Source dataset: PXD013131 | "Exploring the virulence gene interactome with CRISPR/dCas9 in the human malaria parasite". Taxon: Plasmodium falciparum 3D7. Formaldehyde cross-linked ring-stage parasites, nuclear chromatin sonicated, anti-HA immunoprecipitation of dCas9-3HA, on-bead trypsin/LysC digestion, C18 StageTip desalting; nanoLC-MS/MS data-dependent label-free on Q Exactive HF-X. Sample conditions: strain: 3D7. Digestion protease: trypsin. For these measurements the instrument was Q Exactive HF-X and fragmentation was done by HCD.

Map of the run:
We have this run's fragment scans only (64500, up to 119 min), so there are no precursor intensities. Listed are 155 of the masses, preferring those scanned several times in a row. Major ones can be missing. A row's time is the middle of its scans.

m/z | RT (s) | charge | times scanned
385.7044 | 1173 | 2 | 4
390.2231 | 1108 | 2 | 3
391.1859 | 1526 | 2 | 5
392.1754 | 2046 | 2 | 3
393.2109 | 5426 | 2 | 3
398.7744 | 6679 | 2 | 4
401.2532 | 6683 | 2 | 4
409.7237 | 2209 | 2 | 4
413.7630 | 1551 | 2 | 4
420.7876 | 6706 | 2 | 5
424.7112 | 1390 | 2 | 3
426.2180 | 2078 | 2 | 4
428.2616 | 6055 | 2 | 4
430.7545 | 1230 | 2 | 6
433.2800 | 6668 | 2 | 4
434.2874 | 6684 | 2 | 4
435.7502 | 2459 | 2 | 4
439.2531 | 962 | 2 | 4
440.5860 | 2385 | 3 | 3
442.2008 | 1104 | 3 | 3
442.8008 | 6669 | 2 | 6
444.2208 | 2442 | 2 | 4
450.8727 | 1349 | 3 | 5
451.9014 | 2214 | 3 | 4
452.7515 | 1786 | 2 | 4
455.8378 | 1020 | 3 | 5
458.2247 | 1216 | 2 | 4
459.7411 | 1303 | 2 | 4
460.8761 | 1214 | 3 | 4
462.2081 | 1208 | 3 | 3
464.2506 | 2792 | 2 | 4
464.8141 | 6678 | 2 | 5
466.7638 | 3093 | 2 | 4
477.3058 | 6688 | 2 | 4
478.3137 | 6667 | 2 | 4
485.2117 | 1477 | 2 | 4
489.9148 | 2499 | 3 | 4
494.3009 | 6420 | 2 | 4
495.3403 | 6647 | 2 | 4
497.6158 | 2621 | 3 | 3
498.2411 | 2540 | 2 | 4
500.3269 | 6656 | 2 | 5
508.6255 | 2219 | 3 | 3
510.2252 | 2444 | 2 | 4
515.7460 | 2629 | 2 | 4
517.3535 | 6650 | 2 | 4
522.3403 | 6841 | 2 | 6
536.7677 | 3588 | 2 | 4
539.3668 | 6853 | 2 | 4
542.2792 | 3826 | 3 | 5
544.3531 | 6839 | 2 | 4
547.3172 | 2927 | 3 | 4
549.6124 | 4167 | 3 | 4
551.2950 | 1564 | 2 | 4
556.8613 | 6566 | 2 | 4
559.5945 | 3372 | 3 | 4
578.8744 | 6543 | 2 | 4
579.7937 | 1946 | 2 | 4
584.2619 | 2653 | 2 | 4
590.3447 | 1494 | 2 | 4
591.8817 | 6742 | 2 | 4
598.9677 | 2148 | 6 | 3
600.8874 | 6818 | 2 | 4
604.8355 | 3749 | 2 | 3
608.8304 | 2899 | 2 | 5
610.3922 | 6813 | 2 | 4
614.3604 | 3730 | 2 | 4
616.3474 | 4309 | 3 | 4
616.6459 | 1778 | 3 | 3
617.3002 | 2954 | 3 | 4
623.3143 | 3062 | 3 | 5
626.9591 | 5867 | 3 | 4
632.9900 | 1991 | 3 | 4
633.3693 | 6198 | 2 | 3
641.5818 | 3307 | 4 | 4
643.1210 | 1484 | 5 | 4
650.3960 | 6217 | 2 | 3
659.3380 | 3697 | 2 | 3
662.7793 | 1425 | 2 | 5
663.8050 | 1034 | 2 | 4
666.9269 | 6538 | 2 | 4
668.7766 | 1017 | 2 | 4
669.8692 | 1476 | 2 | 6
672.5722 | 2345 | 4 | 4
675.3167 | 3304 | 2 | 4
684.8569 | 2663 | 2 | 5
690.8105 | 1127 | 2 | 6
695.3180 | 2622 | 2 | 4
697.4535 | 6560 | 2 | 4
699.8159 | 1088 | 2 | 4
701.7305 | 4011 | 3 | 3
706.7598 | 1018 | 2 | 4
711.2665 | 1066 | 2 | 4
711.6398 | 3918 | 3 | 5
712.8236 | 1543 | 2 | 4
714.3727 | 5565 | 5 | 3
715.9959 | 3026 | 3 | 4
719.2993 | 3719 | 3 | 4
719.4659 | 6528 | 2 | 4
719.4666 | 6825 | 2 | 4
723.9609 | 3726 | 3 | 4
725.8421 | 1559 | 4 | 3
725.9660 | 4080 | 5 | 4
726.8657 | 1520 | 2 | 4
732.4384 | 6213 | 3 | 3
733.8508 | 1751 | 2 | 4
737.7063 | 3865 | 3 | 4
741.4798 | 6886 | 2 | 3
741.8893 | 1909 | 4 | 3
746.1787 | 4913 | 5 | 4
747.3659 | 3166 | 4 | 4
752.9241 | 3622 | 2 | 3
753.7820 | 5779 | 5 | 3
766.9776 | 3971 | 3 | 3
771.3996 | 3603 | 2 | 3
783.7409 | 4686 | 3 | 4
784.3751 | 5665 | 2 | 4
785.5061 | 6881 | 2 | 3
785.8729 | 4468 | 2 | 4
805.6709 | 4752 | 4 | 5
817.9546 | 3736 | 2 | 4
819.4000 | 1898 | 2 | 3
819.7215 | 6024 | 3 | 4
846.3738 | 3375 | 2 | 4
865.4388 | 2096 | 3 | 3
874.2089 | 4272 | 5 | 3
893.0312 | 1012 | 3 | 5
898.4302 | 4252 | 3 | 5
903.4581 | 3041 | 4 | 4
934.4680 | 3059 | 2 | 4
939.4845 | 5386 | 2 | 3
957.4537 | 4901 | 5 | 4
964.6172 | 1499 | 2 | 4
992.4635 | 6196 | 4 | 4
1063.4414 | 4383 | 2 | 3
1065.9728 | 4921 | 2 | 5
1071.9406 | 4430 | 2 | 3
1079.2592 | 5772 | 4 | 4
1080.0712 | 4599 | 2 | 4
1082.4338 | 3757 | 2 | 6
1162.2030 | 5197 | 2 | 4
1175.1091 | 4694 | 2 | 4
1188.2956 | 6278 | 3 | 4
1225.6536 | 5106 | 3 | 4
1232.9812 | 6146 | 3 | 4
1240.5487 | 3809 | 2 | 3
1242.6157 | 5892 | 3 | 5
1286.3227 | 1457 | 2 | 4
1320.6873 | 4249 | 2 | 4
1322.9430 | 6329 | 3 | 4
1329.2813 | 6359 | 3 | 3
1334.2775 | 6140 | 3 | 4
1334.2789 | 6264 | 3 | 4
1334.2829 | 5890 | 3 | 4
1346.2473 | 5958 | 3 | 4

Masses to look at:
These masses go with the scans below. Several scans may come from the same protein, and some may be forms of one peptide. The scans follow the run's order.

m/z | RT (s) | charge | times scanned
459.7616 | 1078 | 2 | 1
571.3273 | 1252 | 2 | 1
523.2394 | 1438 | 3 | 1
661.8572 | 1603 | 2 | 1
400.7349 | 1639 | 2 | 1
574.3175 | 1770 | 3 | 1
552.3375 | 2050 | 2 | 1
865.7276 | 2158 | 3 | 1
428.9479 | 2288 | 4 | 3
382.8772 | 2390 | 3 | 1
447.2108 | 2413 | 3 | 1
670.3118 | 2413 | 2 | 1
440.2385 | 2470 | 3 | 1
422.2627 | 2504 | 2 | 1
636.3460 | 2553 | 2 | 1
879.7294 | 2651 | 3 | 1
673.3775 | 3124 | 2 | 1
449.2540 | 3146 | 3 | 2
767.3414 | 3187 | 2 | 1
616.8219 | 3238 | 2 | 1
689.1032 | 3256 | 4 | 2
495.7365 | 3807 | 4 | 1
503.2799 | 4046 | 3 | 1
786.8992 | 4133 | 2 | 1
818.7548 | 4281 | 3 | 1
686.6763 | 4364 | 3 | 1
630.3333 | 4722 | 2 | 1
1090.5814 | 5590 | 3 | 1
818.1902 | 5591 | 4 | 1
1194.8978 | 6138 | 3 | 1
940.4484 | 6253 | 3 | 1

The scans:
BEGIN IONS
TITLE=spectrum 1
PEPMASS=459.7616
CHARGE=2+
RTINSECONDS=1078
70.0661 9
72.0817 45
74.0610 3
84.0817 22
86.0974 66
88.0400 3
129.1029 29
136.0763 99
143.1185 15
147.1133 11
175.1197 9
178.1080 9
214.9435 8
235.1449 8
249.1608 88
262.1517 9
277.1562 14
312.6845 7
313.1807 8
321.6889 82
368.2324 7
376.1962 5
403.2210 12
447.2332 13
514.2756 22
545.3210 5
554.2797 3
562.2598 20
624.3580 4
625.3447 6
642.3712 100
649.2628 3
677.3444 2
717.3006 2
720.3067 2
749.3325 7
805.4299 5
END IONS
Peak labels: 147.1133 -> y1, 545.3210 -> y5, 642.3712 -> y6, 321.6889 -> y6(2+), 805.4299 -> y7, 403.2210 -> y7(2+), 277.1562 -> b2, 129.1029 -> y1-H2O, 625.3447 -> y6-NH3, 249.1608 -> a2, 70.0661 -> imm. P, 84.0817 -> imm. K-NH3, 86.0974 -> imm. L/I, 136.0763 -> imm. Y
Putative IDs: {"IYPGRGQK": 0.70}
Source protein: 60S ribosomal protein L24, putative (PF3D7_1309100, Q8IEM3), if the peptide is right

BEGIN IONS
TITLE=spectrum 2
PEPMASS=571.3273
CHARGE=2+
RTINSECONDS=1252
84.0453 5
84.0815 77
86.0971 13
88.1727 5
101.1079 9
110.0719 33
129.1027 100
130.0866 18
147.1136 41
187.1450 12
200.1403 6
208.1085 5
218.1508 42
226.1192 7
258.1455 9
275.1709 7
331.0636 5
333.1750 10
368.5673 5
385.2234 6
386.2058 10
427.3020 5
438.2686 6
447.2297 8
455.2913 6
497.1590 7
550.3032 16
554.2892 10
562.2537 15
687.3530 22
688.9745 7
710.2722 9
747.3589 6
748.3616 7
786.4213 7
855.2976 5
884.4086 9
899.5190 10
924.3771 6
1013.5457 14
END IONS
Peak labels: 147.1136 -> y1, 275.1709 -> y2, 550.3032 -> y4, 687.3530 -> y5, 786.4213 -> y6, 899.5190 -> y7, 1013.5457 -> y8, 455.2913 -> b4, 129.1027 -> y1-H2O, 130.0866 -> y1-NH3, 258.1455 -> y2-NH3, 386.2058 -> y3-NH3, 226.1192 -> b2-NH3, 438.2686 -> b4-NH3, 101.1079 -> a1, 427.3020 -> a4, 84.0453 -> imm. Q-NH3, 84.0815 -> imm. K-NH3, 86.0971 -> imm. L/I, 110.0719 -> imm. H
Putative IDs: {"KNLVHFQQK": 0.99}
Source protein: 60S ribosomal protein L24, putative (PF3D7_1309100, Q8IEM3)

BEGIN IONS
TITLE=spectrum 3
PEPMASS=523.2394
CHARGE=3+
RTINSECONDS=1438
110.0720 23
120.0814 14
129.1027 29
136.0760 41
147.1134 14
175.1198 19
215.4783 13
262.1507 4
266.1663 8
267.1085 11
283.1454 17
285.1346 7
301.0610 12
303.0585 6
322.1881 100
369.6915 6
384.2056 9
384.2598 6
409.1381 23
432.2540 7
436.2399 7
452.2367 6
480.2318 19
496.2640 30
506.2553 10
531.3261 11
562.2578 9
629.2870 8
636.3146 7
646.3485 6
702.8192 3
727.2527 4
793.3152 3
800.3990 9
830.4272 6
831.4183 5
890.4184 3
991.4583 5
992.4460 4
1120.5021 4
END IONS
Peak labels: 147.1134 -> y1, 432.2540 -> y3, 531.3261 -> y4, 266.1663 -> y4(2+), 646.3485 -> y5, 890.4184 -> y7, 991.4583 -> y8, 1120.5021 -> y9, 629.2870 -> y10(2+), 702.8192 -> y11(2+), 793.3152 -> b6, 129.1027 -> y1-H2O, 283.1454 -> a2, 110.0720 -> imm. H, 120.0814 -> imm. F, 136.0760 -> imm. Y
Putative IDs: {"YFHETDEDVREK": 0.99}
Source protein: Triosephosphate isomerase (TPI, Q7KQM0)

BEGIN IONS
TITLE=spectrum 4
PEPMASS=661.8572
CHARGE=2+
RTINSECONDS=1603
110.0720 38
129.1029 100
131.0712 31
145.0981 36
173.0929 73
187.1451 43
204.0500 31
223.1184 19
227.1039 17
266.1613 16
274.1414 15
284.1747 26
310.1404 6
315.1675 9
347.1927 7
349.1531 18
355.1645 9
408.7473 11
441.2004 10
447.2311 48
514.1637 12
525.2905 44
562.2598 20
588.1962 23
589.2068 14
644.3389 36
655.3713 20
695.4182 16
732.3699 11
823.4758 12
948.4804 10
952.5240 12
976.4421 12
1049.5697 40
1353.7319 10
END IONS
Peak labels: 284.1747 -> y2, 695.4182 -> y6, 823.4758 -> y7, 952.5240 -> y8, 1049.5697 -> y9, 525.2905 -> y9(2+), 173.0929 -> b2, 274.1414 -> b3, 129.1029 -> y1-H2O, 266.1613 -> y2-H2O, 145.0981 -> a2, 355.1645 -> PEQ internal, 110.0720 -> imm. H
Putative IDs: {"TATPEQAQLVHK": 0.99}
Source protein: Triosephosphate isomerase (TPI, Q7KQM0)

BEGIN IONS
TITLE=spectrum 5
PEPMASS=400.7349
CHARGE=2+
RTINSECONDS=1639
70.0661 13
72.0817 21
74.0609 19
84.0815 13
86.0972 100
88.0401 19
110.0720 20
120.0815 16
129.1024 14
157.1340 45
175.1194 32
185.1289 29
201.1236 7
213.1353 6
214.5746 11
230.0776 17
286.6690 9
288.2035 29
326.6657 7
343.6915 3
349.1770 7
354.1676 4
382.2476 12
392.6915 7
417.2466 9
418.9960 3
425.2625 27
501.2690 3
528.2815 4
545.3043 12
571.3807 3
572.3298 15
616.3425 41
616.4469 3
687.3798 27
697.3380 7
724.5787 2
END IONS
Peak labels: 175.1194 -> y1, 288.2035 -> y2, 417.2466 -> y3, 545.3043 -> y4, 616.3425 -> y5, 687.3798 -> y6, 185.1289 -> b2, 528.2815 -> y4-NH3, 157.1340 -> a2, 86.0972 -> imm. L/I
Putative IDs: {"LAAQELR": 0.99}
Source protein: Protein disulfide-isomerase (PF3D7_0827900, C0H4Y6)

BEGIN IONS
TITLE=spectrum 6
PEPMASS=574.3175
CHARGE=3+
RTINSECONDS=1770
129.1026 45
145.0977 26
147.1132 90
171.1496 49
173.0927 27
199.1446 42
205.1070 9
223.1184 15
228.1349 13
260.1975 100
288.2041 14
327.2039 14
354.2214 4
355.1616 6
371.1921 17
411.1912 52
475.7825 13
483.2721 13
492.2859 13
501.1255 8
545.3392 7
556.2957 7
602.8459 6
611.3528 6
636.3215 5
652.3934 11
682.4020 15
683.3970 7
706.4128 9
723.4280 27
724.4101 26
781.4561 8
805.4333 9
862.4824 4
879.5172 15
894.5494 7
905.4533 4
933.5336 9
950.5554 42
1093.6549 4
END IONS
Against scan 4, this peptide measures about 398.23 Da heavier. Shared peaks include scan 4's b2. Moved by the same mass, divided by the ion's charge: scan 4's y2 to 682.4020 (y5 here), y6 to 1093.6549 (y9 here), y9(2+) to 724.4101 (y12(2+) here).
Peak labels: 288.2041 -> y2, 545.3392 -> y4, 682.4020 -> y5, 781.4561 -> y6, 894.5494 -> y7, 1093.6549 -> y9, 611.3528 -> y10(2+), 724.4101 -> y12(2+), 483.2721 -> y12(3+), 173.0927 -> b2, 371.1921 -> b4, 602.8459 -> y10-NH3(2+), 145.0977 -> a2, 355.1616 -> PEQ internal
Putative IDs: {"TATPEQAQLVHKEIR": 0.99}
Source protein: Triosephosphate isomerase (TPI, Q7KQM0)

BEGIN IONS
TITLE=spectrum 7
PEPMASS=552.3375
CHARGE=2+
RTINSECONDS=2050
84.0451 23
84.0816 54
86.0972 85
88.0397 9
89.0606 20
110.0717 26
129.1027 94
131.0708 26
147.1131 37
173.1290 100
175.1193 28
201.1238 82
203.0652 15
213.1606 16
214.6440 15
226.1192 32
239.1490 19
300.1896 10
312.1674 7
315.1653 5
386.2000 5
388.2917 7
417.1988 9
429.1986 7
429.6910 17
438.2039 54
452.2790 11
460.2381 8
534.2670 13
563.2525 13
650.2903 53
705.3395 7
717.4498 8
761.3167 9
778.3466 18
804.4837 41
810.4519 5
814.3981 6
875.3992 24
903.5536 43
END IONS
Peak labels: 147.1131 -> y1, 388.2917 -> y3, 717.4498 -> y6, 804.4837 -> y7, 903.5536 -> y8, 452.2790 -> y8(2+), 201.1238 -> b2, 300.1896 -> b3, 129.1027 -> y1-H2O, 173.1290 -> a2, 417.1988 -> SSEI internal, 84.0451 -> imm. E-H2O, 84.0816 -> imm. K-NH3, 86.0972 -> imm. L/I
Putative IDs: {"SLVSSEIIKK": 0.99}
Source protein: E1 ubiquitin-activating enzyme (PF3D7_1225800, Q8I5F9)

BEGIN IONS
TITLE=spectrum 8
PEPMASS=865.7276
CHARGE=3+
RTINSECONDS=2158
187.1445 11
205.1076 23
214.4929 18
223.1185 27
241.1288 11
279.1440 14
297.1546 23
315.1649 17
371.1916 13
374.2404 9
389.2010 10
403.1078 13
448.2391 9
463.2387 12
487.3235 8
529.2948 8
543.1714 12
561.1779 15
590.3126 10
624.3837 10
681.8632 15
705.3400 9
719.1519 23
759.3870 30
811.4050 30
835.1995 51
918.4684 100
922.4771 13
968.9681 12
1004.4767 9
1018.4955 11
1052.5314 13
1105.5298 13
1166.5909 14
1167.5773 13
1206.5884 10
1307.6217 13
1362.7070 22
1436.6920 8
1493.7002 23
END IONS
Peak labels: 374.2404 -> y3, 487.3235 -> y4, 624.3837 -> y5, 1052.5314 -> y9, 1166.5909 -> y10, 1362.7070 -> y12, 681.8632 -> y12(2+), 403.1078 -> b4, 561.1779 -> b6, 543.1714 -> b6-H2O
Putative IDs: {"GDDDSAVNNNGSSPVNNQGEHIQVK": 0.90}
Source protein: Small ubiquitin-related modifier (PF3D7_0505800, Q8I444)

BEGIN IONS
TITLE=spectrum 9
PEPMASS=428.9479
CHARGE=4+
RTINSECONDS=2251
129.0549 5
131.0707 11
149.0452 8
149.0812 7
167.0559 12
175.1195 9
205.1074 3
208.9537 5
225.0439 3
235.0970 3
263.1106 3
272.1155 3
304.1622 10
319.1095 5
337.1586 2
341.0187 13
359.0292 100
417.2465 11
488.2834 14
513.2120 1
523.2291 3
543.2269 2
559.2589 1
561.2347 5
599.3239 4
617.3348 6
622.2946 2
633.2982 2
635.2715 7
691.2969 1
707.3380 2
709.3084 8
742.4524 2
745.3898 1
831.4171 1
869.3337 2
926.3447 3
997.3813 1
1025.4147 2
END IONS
Peak labels: 488.2834 -> y4, 617.3348 -> y5, 745.3898 -> y6, 559.2589 -> y9(2+), 599.3239 -> y5-H2O
Putative IDs: {"HESIEENEQEINNK": 0.80}
Source protein: Uncharacterized protein (PF3D7_1364400, A0A5K1K8L4), if the peptide is right

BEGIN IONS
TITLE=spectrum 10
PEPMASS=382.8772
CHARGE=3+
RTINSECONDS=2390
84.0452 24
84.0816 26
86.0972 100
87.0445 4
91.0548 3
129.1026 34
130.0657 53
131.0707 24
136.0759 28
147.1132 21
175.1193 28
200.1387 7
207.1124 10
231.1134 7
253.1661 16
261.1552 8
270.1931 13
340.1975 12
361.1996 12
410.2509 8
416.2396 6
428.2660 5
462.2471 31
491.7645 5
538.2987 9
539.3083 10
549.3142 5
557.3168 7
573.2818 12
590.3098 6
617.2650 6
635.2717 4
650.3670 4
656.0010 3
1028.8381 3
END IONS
Peak labels: 175.1193 -> y1, 361.1996 -> y2, 462.2471 -> y3, 590.3098 -> y4, 270.1931 -> b2, 557.3168 -> b4, 573.2818 -> y4-NH3, 253.1661 -> b2-NH3, 539.3083 -> b4-H2O, 84.0452 -> imm. Q-NH3, 86.0972 -> imm. L/I
Putative IDs: {"LRWTQTWR": 0.99}
Source protein: 60S ribosomal protein L24, putative (PF3D7_1309100, Q8IEM3)

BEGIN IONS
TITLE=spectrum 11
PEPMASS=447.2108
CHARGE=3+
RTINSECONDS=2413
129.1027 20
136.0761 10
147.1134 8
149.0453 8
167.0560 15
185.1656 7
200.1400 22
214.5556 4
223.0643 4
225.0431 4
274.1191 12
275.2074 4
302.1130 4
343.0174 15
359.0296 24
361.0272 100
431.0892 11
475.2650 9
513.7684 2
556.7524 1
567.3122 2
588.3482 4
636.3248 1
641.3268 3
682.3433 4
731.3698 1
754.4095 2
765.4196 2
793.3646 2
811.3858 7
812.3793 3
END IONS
Peak labels: 147.1134 -> y1, 275.2074 -> y2, 567.3122 -> y4, 682.3433 -> y5, 811.3858 -> y6, 556.7524 -> y8(2+), 129.1027 -> y1-H2O, 793.3646 -> y6-H2O, 200.1400 -> a2, 136.0761 -> imm. Y
Putative IDs: {"NIDWEDEYKK": 0.99}
Source protein: Inner membrane complex protein 1c, putative (PF3D7_1003600, Q8IK01)

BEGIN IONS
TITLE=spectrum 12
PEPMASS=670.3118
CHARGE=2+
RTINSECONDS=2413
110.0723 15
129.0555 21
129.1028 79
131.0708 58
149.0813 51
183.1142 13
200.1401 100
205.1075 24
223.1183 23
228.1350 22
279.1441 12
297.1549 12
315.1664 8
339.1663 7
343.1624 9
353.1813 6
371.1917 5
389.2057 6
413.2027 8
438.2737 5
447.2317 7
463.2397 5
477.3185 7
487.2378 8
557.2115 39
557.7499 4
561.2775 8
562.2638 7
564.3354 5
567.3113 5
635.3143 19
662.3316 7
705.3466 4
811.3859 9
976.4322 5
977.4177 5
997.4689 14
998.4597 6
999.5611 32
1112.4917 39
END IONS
Peak labels: 438.2737 -> y3, 567.3113 -> y4, 811.3859 -> y6, 997.4689 -> y7, 1112.4917 -> y8, 228.1350 -> b2, 343.1624 -> b3, 129.1028 -> y1-H2O, 200.1401 -> a2, 315.1664 -> a3
Putative IDs: {"NIDWEDEYKK": 0.99}
Source protein: Inner membrane complex protein 1c, putative (PF3D7_1003600, Q8IK01)

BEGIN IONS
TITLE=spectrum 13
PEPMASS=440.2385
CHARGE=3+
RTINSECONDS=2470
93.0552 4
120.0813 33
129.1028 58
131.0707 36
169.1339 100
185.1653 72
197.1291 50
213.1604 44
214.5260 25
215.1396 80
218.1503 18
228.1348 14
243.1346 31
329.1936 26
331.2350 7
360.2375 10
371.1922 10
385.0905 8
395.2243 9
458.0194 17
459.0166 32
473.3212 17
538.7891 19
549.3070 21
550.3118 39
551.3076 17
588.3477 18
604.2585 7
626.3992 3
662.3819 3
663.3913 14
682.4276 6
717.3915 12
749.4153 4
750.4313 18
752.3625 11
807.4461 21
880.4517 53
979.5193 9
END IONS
Peak labels: 360.2375 -> y3, 473.3212 -> y4, 588.3477 -> y5, 717.3915 -> y6, 880.4517 -> y7, 979.5193 -> y8, 538.7891 -> y9(2+), 243.1346 -> b2, 129.1028 -> y1-H2O, 215.1396 -> a2, 604.2585 -> PVYED internal
Putative IDs: {"LEPVYEDLGRK": 0.99}
Source protein: Protein disulfide-isomerase (PF3D7_0827900, C0H4Y6)

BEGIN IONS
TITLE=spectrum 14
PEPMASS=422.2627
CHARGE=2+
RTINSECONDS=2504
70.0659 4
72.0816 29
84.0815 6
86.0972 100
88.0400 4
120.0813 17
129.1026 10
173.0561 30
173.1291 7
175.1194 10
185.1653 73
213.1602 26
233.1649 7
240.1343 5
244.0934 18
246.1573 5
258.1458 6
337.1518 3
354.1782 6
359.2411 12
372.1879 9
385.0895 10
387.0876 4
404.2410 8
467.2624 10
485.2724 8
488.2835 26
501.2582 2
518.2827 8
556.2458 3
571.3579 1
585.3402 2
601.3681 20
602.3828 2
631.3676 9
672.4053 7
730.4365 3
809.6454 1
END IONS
Peak labels: -
Putative IDs: unknown

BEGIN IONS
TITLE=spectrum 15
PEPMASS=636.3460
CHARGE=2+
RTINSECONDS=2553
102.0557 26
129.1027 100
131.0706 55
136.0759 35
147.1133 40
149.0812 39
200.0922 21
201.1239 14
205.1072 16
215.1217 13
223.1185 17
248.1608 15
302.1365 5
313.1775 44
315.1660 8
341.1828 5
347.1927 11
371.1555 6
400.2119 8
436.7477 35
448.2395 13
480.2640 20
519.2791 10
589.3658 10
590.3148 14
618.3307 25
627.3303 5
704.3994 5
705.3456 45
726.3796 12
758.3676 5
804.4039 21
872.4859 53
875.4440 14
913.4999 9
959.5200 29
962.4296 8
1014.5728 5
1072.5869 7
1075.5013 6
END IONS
Peak labels: -
Putative IDs: unidentified

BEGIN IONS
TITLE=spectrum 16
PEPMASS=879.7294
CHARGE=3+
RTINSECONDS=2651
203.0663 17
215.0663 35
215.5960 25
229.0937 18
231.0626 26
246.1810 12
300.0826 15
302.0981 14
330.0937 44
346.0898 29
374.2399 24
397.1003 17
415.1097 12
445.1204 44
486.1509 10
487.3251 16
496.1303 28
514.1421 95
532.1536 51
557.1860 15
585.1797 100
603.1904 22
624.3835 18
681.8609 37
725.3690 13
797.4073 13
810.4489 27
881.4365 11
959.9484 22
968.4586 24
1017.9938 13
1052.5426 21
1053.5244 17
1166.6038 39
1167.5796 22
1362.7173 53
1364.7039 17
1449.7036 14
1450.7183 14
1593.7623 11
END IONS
Compared with scan 8, the neutral mass is about 42.01 Da heavier. The peaks in common include scan 8's y3, y4, y5, y9, y10, y12 and y12(2+). Shifted by that mass: that scan's b4 to 445.1204, b6 to 603.1904.
Peak labels: 246.1810 -> y2, 374.2399 -> y3, 487.3251 -> y4, 624.3835 -> y5, 810.4489 -> y7, 1052.5426 -> y9, 1166.6038 -> y10, 1362.7173 -> y12, 681.8609 -> y12(2+), 797.4073 -> y15(2+), 1017.9938 -> y19(2+), 1053.5244 -> y20(2+), 215.0663 -> b2, 330.0937 -> b3, 445.1204 -> b4, 532.1536 -> b5, 603.1904 -> b6, 959.9484 -> y18-NH3(2+), 514.1421 -> b5-H2O, 585.1797 -> b6-H2O, 302.0981 -> a3, 203.0663 -> DS internal, 229.0937 -> NN internal, 231.0626 -> DD internal, 346.0898 -> DDD internal
Putative IDs: {"(+42.01)-GDDDSAVNNNGSSPVNNQGEHIQVK": 0.99}
Source protein: Small ubiquitin-related modifier (PF3D7_0505800, Q8I444)

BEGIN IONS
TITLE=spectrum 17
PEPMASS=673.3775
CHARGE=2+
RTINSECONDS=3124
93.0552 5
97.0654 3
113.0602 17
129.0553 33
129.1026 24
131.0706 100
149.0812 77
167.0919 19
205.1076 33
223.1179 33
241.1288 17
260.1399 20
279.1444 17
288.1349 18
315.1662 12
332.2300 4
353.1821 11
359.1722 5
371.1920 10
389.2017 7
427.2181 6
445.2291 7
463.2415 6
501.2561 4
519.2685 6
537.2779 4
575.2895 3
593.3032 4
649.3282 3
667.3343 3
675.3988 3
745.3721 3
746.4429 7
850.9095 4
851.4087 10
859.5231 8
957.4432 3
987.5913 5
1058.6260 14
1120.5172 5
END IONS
Peak labels: 332.2300 -> y3, 675.3988 -> y6, 746.4429 -> y7, 859.5231 -> y8, 987.5913 -> y9, 1058.6260 -> y10, 288.1349 -> b2, 359.1722 -> b3, 129.1026 -> y1-H2O, 260.1399 -> a2
Putative IDs: {"TWAQLATELKGK": 0.90}
Source protein: Thioredoxin-related protein, putative (PF3D7_1352500, Q8IDH5)

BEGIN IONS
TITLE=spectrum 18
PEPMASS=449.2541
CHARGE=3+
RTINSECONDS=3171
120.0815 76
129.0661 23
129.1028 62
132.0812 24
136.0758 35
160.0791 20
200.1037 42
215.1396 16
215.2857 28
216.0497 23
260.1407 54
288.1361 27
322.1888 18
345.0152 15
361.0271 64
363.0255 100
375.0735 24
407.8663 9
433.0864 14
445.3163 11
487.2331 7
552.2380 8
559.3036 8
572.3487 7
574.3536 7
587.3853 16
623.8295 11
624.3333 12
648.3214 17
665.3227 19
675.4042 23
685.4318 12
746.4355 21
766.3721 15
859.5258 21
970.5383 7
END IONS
The same neutral mass as scan 17, in a different charge state. Shared peaks include scan 17's b2, y6, y7 and y8.
Peak labels: 445.3163 -> y4, 574.3536 -> y5, 675.4042 -> y6, 746.4355 -> y7, 859.5258 -> y8, 288.1361 -> b2, 487.2331 -> b4, 129.1028 -> y1-H2O, 970.5383 -> y9-NH3, 260.1407 -> a2
Putative IDs: {"TWAQLATELKGK": 0.99}
Source protein: Thioredoxin-related protein, putative (PF3D7_1352500, Q8IDH5)

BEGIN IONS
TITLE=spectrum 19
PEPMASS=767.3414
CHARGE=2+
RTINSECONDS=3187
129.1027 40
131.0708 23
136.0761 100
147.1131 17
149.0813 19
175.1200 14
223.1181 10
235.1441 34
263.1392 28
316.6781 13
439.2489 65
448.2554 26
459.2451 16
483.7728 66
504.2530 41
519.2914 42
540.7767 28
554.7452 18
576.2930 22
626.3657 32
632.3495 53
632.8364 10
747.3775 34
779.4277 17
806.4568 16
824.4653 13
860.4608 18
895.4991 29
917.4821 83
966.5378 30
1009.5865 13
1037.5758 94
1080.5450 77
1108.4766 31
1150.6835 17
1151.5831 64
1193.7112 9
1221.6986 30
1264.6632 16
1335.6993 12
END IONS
Peak labels: 147.1131 -> y1, 1108.4766 -> y10, 554.7452 -> y10(2+), 263.1392 -> b2, 129.1027 -> y1-H2O, 235.1441 -> a2, 136.0761 -> imm. Y
Putative IDs: {"VYYPDDEYIDGGK": 0.90}
Source protein: NADH-cytochrome b5 reductase, putative (PF3D7_1367500, Q8ID33)

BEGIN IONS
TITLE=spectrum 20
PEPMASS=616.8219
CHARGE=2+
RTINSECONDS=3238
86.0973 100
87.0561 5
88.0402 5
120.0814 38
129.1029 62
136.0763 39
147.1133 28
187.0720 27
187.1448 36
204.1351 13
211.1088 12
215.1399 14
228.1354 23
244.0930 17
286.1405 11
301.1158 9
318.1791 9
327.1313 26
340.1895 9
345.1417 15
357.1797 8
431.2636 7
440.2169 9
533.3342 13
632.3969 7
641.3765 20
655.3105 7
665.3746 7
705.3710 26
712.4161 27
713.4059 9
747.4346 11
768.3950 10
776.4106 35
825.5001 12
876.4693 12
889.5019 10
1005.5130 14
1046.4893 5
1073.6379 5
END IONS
Peak labels: 147.1133 -> y1, 533.3342 -> y5, 632.3969 -> y6, 747.4346 -> y7, 876.4693 -> y8, 1005.5130 -> y9, 228.1354 -> b2, 357.1797 -> b3, 129.1029 -> y1-H2O, 211.1088 -> b2-NH3, 86.0973 -> imm. L/I, 87.0561 -> imm. N, 88.0402 -> imm. D
Putative IDs: {"LNEEDVSSLVK": 0.99}
Source protein: CCR4-NOT transcription complex subunit 4, putative (PF3D7_1235300, Q8I569)

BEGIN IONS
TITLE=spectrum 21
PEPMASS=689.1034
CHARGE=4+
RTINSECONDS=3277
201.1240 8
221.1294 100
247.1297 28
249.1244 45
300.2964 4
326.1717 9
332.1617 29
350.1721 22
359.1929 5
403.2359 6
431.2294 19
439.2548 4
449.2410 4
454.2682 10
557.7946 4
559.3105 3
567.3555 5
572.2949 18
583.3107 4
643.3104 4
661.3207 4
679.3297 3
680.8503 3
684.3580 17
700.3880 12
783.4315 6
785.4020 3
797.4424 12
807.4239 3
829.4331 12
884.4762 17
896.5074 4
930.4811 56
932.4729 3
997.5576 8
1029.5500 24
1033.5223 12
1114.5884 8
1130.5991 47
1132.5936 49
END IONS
Peak labels: -
Putative IDs: no confident match

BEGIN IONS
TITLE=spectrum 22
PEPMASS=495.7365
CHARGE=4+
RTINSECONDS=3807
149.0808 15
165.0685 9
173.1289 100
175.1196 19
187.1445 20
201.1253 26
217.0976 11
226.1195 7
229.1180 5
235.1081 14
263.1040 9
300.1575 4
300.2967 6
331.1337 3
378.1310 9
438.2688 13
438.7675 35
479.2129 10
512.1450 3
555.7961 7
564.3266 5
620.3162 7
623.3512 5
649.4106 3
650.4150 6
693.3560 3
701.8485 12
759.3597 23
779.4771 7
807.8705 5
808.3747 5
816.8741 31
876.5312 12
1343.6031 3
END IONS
Peak labels: 175.1196 -> y1, 564.3266 -> y4, 555.7961 -> y8(2+), 620.3162 -> y9(2+), 701.8485 -> y10(2+), 759.3597 -> y11(2+), 816.8741 -> y12(2+), 201.1253 -> b2, 807.8705 -> y12-H2O(2+), 173.1289 -> a2, 235.1081 -> FD-CO internal, 263.1040 -> FD internal, 378.1310 -> FDD internal, 808.3747 -> y12-H2O(2+)+i
Putative IDs: {"SIFDDYENRFENFKR": 0.99}
Source protein: NADH-cytochrome b5 reductase, putative (PF3D7_1367500, Q8ID33)

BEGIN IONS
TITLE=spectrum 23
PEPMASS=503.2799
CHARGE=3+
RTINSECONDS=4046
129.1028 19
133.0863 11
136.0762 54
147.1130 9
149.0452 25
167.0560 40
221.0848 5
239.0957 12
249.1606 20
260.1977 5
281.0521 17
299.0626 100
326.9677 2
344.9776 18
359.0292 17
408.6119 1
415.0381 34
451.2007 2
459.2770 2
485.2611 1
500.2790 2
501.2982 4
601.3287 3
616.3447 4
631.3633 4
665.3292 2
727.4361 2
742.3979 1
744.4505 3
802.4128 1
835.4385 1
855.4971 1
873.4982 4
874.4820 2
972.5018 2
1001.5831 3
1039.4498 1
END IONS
Peak labels: 147.1130 -> y1, 260.1977 -> y2, 631.3633 -> y5, 744.4505 -> y6, 873.4982 -> y7, 1001.5831 -> y8, 501.2982 -> y8(2+), 616.3447 -> y10(2+), 129.1028 -> y1-H2O, 249.1606 -> a2, 485.2611 -> IEEL internal, 136.0762 -> imm. Y
Putative IDs: {"YLTEKEIEELIK": 0.99}
Source protein: Proteasome subunit alpha type (PF3D7_1353800, Q8IDG3)

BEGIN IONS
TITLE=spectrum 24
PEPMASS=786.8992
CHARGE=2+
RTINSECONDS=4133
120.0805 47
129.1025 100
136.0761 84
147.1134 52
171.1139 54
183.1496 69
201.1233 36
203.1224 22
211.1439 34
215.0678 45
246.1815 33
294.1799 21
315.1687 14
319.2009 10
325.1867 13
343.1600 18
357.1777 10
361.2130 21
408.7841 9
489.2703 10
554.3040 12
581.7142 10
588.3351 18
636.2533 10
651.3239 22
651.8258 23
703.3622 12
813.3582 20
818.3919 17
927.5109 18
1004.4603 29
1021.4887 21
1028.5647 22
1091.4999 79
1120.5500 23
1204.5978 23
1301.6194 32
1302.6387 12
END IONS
Peak labels: 147.1134 -> y1, 246.1815 -> y2, 361.2130 -> y3, 489.2703 -> y4, 588.3351 -> y5, 703.3622 -> y6, 818.3919 -> y7, 1004.4603 -> y8, 1091.4999 -> y9, 1204.5978 -> y10, 1301.6194 -> y11, 651.3239 -> y11(2+), 171.1139 -> b2, 129.1025 -> y1-H2O, 343.1600 -> DVQ internal, 651.8258 -> y11(2+)+i
Putative IDs: {"IGTPLSWDDVQDVK": 0.99}
Source protein: glutamate--cysteine ligase (PF3D7_0918900, Q8I2W4)

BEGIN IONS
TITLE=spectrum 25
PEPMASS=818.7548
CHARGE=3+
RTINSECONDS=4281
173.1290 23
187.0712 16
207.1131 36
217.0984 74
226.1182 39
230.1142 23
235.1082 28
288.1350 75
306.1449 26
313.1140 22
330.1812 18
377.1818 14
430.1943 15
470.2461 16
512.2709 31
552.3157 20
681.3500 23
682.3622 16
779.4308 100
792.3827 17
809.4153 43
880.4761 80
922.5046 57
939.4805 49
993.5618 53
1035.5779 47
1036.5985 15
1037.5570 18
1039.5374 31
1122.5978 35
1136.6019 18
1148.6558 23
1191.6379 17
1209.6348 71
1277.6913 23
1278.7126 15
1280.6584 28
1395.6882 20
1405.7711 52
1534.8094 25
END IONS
Peak labels: 552.3157 -> y4, 681.3500 -> y5, 809.4153 -> y6, 922.5046 -> y7, 1035.5779 -> y8, 1148.6558 -> y9, 1277.6913 -> y10, 1405.7711 -> y12, 1534.8094 -> y13, 939.4805 -> y17(2+), 1039.5374 -> y19(2+), 235.1082 -> b2, 306.1449 -> b3, 377.1818 -> b4, 792.3827 -> b9, 217.0984 -> b2-H2O, 288.1350 -> b3-H2O, 207.1131 -> a2, 187.0712 -> EG internal, 230.1142 -> SAA internal
Putative IDs: {"FSAASIGSAQEGAELLLQENYKK": 0.99}
Source protein: Proteasome subunit alpha type (PF3D7_0727400, Q8IBI3)

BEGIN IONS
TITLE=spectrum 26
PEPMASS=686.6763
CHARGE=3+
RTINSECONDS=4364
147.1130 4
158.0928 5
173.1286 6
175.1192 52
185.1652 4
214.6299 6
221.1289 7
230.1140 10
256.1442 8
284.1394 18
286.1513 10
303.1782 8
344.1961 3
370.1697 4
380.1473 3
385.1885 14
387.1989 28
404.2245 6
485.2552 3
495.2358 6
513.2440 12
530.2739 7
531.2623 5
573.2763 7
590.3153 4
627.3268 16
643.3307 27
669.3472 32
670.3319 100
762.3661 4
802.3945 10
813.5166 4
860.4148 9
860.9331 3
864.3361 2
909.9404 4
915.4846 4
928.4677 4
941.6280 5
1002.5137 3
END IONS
Peak labels: 147.1130 -> y1, 802.3945 -> y6, 915.4846 -> y7, 1002.5137 -> y8
Putative IDs: {"KYTFEIGDTSLYSEYIK via the M+1 peak": 0.75}
Source protein: E1 ubiquitin-activating enzyme (PF3D7_1225800, Q8I5F9), if the peptide is right

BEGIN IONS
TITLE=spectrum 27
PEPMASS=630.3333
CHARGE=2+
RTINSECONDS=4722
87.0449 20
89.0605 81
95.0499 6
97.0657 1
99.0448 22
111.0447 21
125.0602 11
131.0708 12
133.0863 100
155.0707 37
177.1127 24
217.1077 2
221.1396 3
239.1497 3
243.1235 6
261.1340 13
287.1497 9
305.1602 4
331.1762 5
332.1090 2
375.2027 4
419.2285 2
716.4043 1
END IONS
Peak labels: 716.4043 -> y6, 332.1090 -> b3
Putative IDs: {"SEDVLPLDMLK": 0.60}
Source protein: CCR4-NOT transcription complex subunit 4, putative (PF3D7_1235300, Q8I569), if the peptide is right

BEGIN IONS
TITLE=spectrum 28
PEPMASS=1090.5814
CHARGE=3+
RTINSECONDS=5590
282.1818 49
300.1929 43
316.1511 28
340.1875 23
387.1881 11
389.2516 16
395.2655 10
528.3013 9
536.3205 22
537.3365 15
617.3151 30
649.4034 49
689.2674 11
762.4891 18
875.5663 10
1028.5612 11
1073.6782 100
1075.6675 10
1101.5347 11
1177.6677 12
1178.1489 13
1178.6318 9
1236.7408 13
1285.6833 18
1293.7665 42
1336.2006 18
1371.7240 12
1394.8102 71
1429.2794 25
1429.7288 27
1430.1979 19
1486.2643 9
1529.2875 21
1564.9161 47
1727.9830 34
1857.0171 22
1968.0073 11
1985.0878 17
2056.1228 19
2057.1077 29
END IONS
Peak labels: 389.2516 -> y3, 536.3205 -> y4, 649.4034 -> y5, 762.4891 -> y6, 875.5663 -> y7, 1073.6782 -> y9, 537.3365 -> y9(2+), 1236.7408 -> y10, 1293.7665 -> y11, 1394.8102 -> y12, 1564.9161 -> y14, 1727.9830 -> y15, 1857.0171 -> y16, 1985.0878 -> y17, 2056.1228 -> y18, 1028.5612 -> y18(2+), 1336.2006 -> y24(2+), 1371.7240 -> y25(2+), 1529.2875 -> y28(2+), 300.1929 -> b3, 528.3013 -> b5, 1101.5347 -> b11, 1285.6833 -> b13, 282.1818 -> b3-H2O, 395.2655 -> b4-H2O, 316.1511 -> SID internal, 387.1881 -> SIDA internal
Putative IDs: {"LVSIDATSENALAQEYGITGYPTLILFNKK": 0.99}
Source protein: Protein disulfide-isomerase (PF3D7_0827900, C0H4Y6)

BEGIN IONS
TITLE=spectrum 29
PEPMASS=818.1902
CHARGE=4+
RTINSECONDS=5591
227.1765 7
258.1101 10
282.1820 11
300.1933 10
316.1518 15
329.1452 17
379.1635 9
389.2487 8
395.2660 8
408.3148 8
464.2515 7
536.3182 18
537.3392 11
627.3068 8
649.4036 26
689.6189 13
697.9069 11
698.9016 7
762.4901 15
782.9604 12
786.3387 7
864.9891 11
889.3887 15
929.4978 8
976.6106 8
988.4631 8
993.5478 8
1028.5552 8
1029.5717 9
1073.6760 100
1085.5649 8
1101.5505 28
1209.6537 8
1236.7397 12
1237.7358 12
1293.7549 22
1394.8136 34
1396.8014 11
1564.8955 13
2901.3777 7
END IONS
The same neutral mass as scan 28, at another charge and at about the same time. The peaks in common include scan 28's y6, y9, y9(2+), y10, y11, y12, y14 and y18(2+).
Peak labels: 389.2487 -> y3, 536.3182 -> y4, 649.4036 -> y5, 762.4901 -> y6, 976.6106 -> y8, 1073.6760 -> y9, 537.3392 -> y9(2+), 1236.7397 -> y10, 1293.7549 -> y11, 1394.8136 -> y12, 697.9069 -> y12(2+), 1564.8955 -> y14, 782.9604 -> y14(2+), 1028.5552 -> y18(2+), 300.1933 -> b3, 1101.5505 -> b11, 282.1820 -> b3-H2O, 395.2660 -> b4-H2O, 227.1765 -> LI internal, 258.1101 -> QE internal, 316.1518 -> SID internal, 329.1452 -> AQE internal, 1237.7358 -> y10+i
Putative IDs: {"LVSIDATSENALAQEYGITGYPTLILFNKK": 0.90}
Source protein: Protein disulfide-isomerase (PF3D7_0827900, C0H4Y6)

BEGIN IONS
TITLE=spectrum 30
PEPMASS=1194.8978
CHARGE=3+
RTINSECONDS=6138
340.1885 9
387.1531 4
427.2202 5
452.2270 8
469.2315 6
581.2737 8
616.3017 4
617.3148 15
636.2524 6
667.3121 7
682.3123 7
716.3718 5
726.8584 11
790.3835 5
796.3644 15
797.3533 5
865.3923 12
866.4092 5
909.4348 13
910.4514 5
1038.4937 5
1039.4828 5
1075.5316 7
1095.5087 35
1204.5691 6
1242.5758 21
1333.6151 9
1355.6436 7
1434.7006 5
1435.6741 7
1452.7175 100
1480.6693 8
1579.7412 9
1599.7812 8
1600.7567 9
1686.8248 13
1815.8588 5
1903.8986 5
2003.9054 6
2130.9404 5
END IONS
Peak labels: 452.2270 -> y3, 581.2737 -> y4, 682.3123 -> y5, 796.3644 -> y6, 909.4348 -> y7, 1038.4937 -> y8, 1095.5087 -> y9, 1242.5758 -> y10, 1355.6436 -> y11, 1452.7175 -> y12, 726.8584 -> y12(2+), 1599.7812 -> y13, 1686.8248 -> y14, 1815.8588 -> y15, 2003.9054 -> y17, 636.2524 -> b5, 865.3923 -> b7, 1075.5316 -> b9, 1204.5691 -> b10, 1333.6151 -> b11, 667.3121 -> b11(2+), 1480.6693 -> b12, 1579.7412 -> b13, 790.3835 -> b13(2+), 2130.9404 -> b18, 1434.7006 -> y12-H2O, 1435.6741 -> y12-NH3, 340.1885 -> PLE internal, 469.2315 -> PLEE internal, 616.3017 -> PLEEF internal
Putative IDs: {"VEYDEKTPLEEFVTSESFPLFGEINTENYR": 0.99}
Source protein: Protein disulfide-isomerase (PF3D7_0827900, C0H4Y6)

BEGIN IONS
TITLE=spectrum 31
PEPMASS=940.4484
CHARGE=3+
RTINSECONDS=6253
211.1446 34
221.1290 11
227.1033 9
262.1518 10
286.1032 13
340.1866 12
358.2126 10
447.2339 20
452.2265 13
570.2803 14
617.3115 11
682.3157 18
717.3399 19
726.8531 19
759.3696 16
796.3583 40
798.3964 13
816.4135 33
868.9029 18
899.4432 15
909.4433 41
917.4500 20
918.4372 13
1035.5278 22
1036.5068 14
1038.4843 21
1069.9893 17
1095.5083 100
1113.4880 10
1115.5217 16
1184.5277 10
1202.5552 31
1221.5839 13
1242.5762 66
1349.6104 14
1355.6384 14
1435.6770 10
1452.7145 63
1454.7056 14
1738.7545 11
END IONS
Compared with scan 30, this peptide measures about 763.35 Da lighter. Recurring here: that scan's y5, y6, y7, y8, y9, y10, y12 and y12(2+). Moved by the same mass: scan 30's b11 to 570.2803 (b5 here).
Peak labels: 452.2265 -> y3, 682.3157 -> y5, 796.3583 -> y6, 909.4433 -> y7, 1038.4843 -> y8, 1095.5083 -> y9, 1242.5762 -> y10, 1452.7145 -> y12, 726.8531 -> y12(2+), 570.2803 -> b5, 717.3399 -> b6, 816.4135 -> b7, 1435.6770 -> y12-NH3, 798.3964 -> b7-H2O, 899.4432 -> b8-H2O, 1115.5217 -> b10-H2O, 1202.5552 -> b11-H2O, 211.1446 -> PL internal, 340.1866 -> PLE internal, 358.2126 -> FPL internal
Putative IDs: {"TPLEEFVTSESFPLFGEINTENYR": 0.99}
Source protein: Protein disulfide-isomerase (PF3D7_0827900, C0H4Y6)

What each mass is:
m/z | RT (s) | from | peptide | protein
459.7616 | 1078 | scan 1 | IYPGRGQK (uncertain) | 60S ribosomal protein L24, putative (Q8IEM3), if the peptide is right
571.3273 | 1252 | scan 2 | KNLVHFQQK | 60S ribosomal protein L24, putative (Q8IEM3)
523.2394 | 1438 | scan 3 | YFHETDEDVREK | TPI
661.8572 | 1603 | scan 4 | TATPEQAQLVHK | TPI
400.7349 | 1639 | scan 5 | LAAQELR | Protein disulfide-isomerase (C0H4Y6)
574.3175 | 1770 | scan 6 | TATPEQAQLVHKEIR | TPI
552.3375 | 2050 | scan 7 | SLVSSEIIKK | E1 ubiquitin-activating enzyme (Q8I5F9)
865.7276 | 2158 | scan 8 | GDDDSAVNNNGSSPVNNQGEHIQVK | Small ubiquitin-related modifier (Q8I444)
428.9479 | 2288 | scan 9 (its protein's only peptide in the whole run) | HESIEENEQEINNK (uncertain) | Uncharacterized protein (A0A5K1K8L4), if the peptide is right (rests on one peptide)
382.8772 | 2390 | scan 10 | LRWTQTWR | 60S ribosomal protein L24, putative (Q8IEM3)
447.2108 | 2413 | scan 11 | NIDWEDEYKK | Inner membrane complex protein 1c, putative (Q8IK01)
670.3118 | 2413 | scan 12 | NIDWEDEYKK | Inner membrane complex protein 1c, putative (Q8IK01)
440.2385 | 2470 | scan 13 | LEPVYEDLGRK | Protein disulfide-isomerase (C0H4Y6)
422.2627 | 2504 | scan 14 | unassigned | -
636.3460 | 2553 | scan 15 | unassigned | -
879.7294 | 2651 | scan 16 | (+42.01)-GDDDSAVNNNGSSPVNNQGEHIQVK | Small ubiquitin-related modifier (Q8I444)
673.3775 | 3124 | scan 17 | TWAQLATELKGK | Thioredoxin-related protein, putative (Q8IDH5)
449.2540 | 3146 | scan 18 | TWAQLATELKGK | Thioredoxin-related protein, putative (Q8IDH5)
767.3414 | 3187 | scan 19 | VYYPDDEYIDGGK | NADH-cytochrome b5 reductase, putative (Q8ID33)
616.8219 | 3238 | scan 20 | LNEEDVSSLVK | CCR4-NOT transcription complex subunit 4, putative (Q8I569)
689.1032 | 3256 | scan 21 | unassigned | -
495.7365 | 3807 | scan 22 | SIFDDYENRFENFKR | NADH-cytochrome b5 reductase, putative (Q8ID33)
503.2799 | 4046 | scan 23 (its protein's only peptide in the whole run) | YLTEKEIEELIK | Proteasome subunit alpha type (Q8IDG3) (rests on one peptide)
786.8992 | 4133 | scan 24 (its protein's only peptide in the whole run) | IGTPLSWDDVQDVK | glutamate--cysteine ligase (Q8I2W4) (rests on one peptide)
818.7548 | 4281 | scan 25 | FSAASIGSAQEGAELLLQENYKK | Proteasome subunit alpha type (Q8IBI3)
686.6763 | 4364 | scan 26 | KYTFEIGDTSLYSEYIK via the M+1 peak (uncertain) | E1 ubiquitin-activating enzyme (Q8I5F9), if the peptide is right
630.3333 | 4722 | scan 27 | SEDVLPLDMLK (uncertain) | CCR4-NOT transcription complex subunit 4, putative (Q8I569), if the peptide is right
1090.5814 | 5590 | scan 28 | LVSIDATSENALAQEYGITGYPTLILFNKK | Protein disulfide-isomerase (C0H4Y6)
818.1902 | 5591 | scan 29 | LVSIDATSENALAQEYGITGYPTLILFNKK | Protein disulfide-isomerase (C0H4Y6)
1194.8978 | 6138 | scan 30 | VEYDEKTPLEEFVTSESFPLFGEINTENYR | Protein disulfide-isomerase (C0H4Y6)
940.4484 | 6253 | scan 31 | TPLEEFVTSESFPLFGEINTENYR | Protein disulfide-isomerase (C0H4Y6)

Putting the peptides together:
- Scans 2 and 10: 2 peptides of 60S ribosomal protein L24, putative (PF3D7_1309100, Q8IEM3). These scans cover residues 56-63 and 132-140 of its 162 residues. Scan 1 may belong here too.
- Scans 3, 4 and 6: 3 peptides of Triosephosphate isomerase (TPI, Q7KQM0). These scans cover residues 101-112 and 175-189 of its 248 residues.
- Scans 5, 13, 28, 29, 30 and 31: 5 peptides of Protein disulfide-isomerase (PF3D7_0827900, C0H4Y6). These scans cover residues 86-115, 210-239, 267-273 and 390-400 of its 483 residues.
- Scans 19 and 22: 2 peptides of NADH-cytochrome b5 reductase, putative (PF3D7_1367500, Q8ID33). These scans cover residues 166-178 and 272-286 of its 362 residues.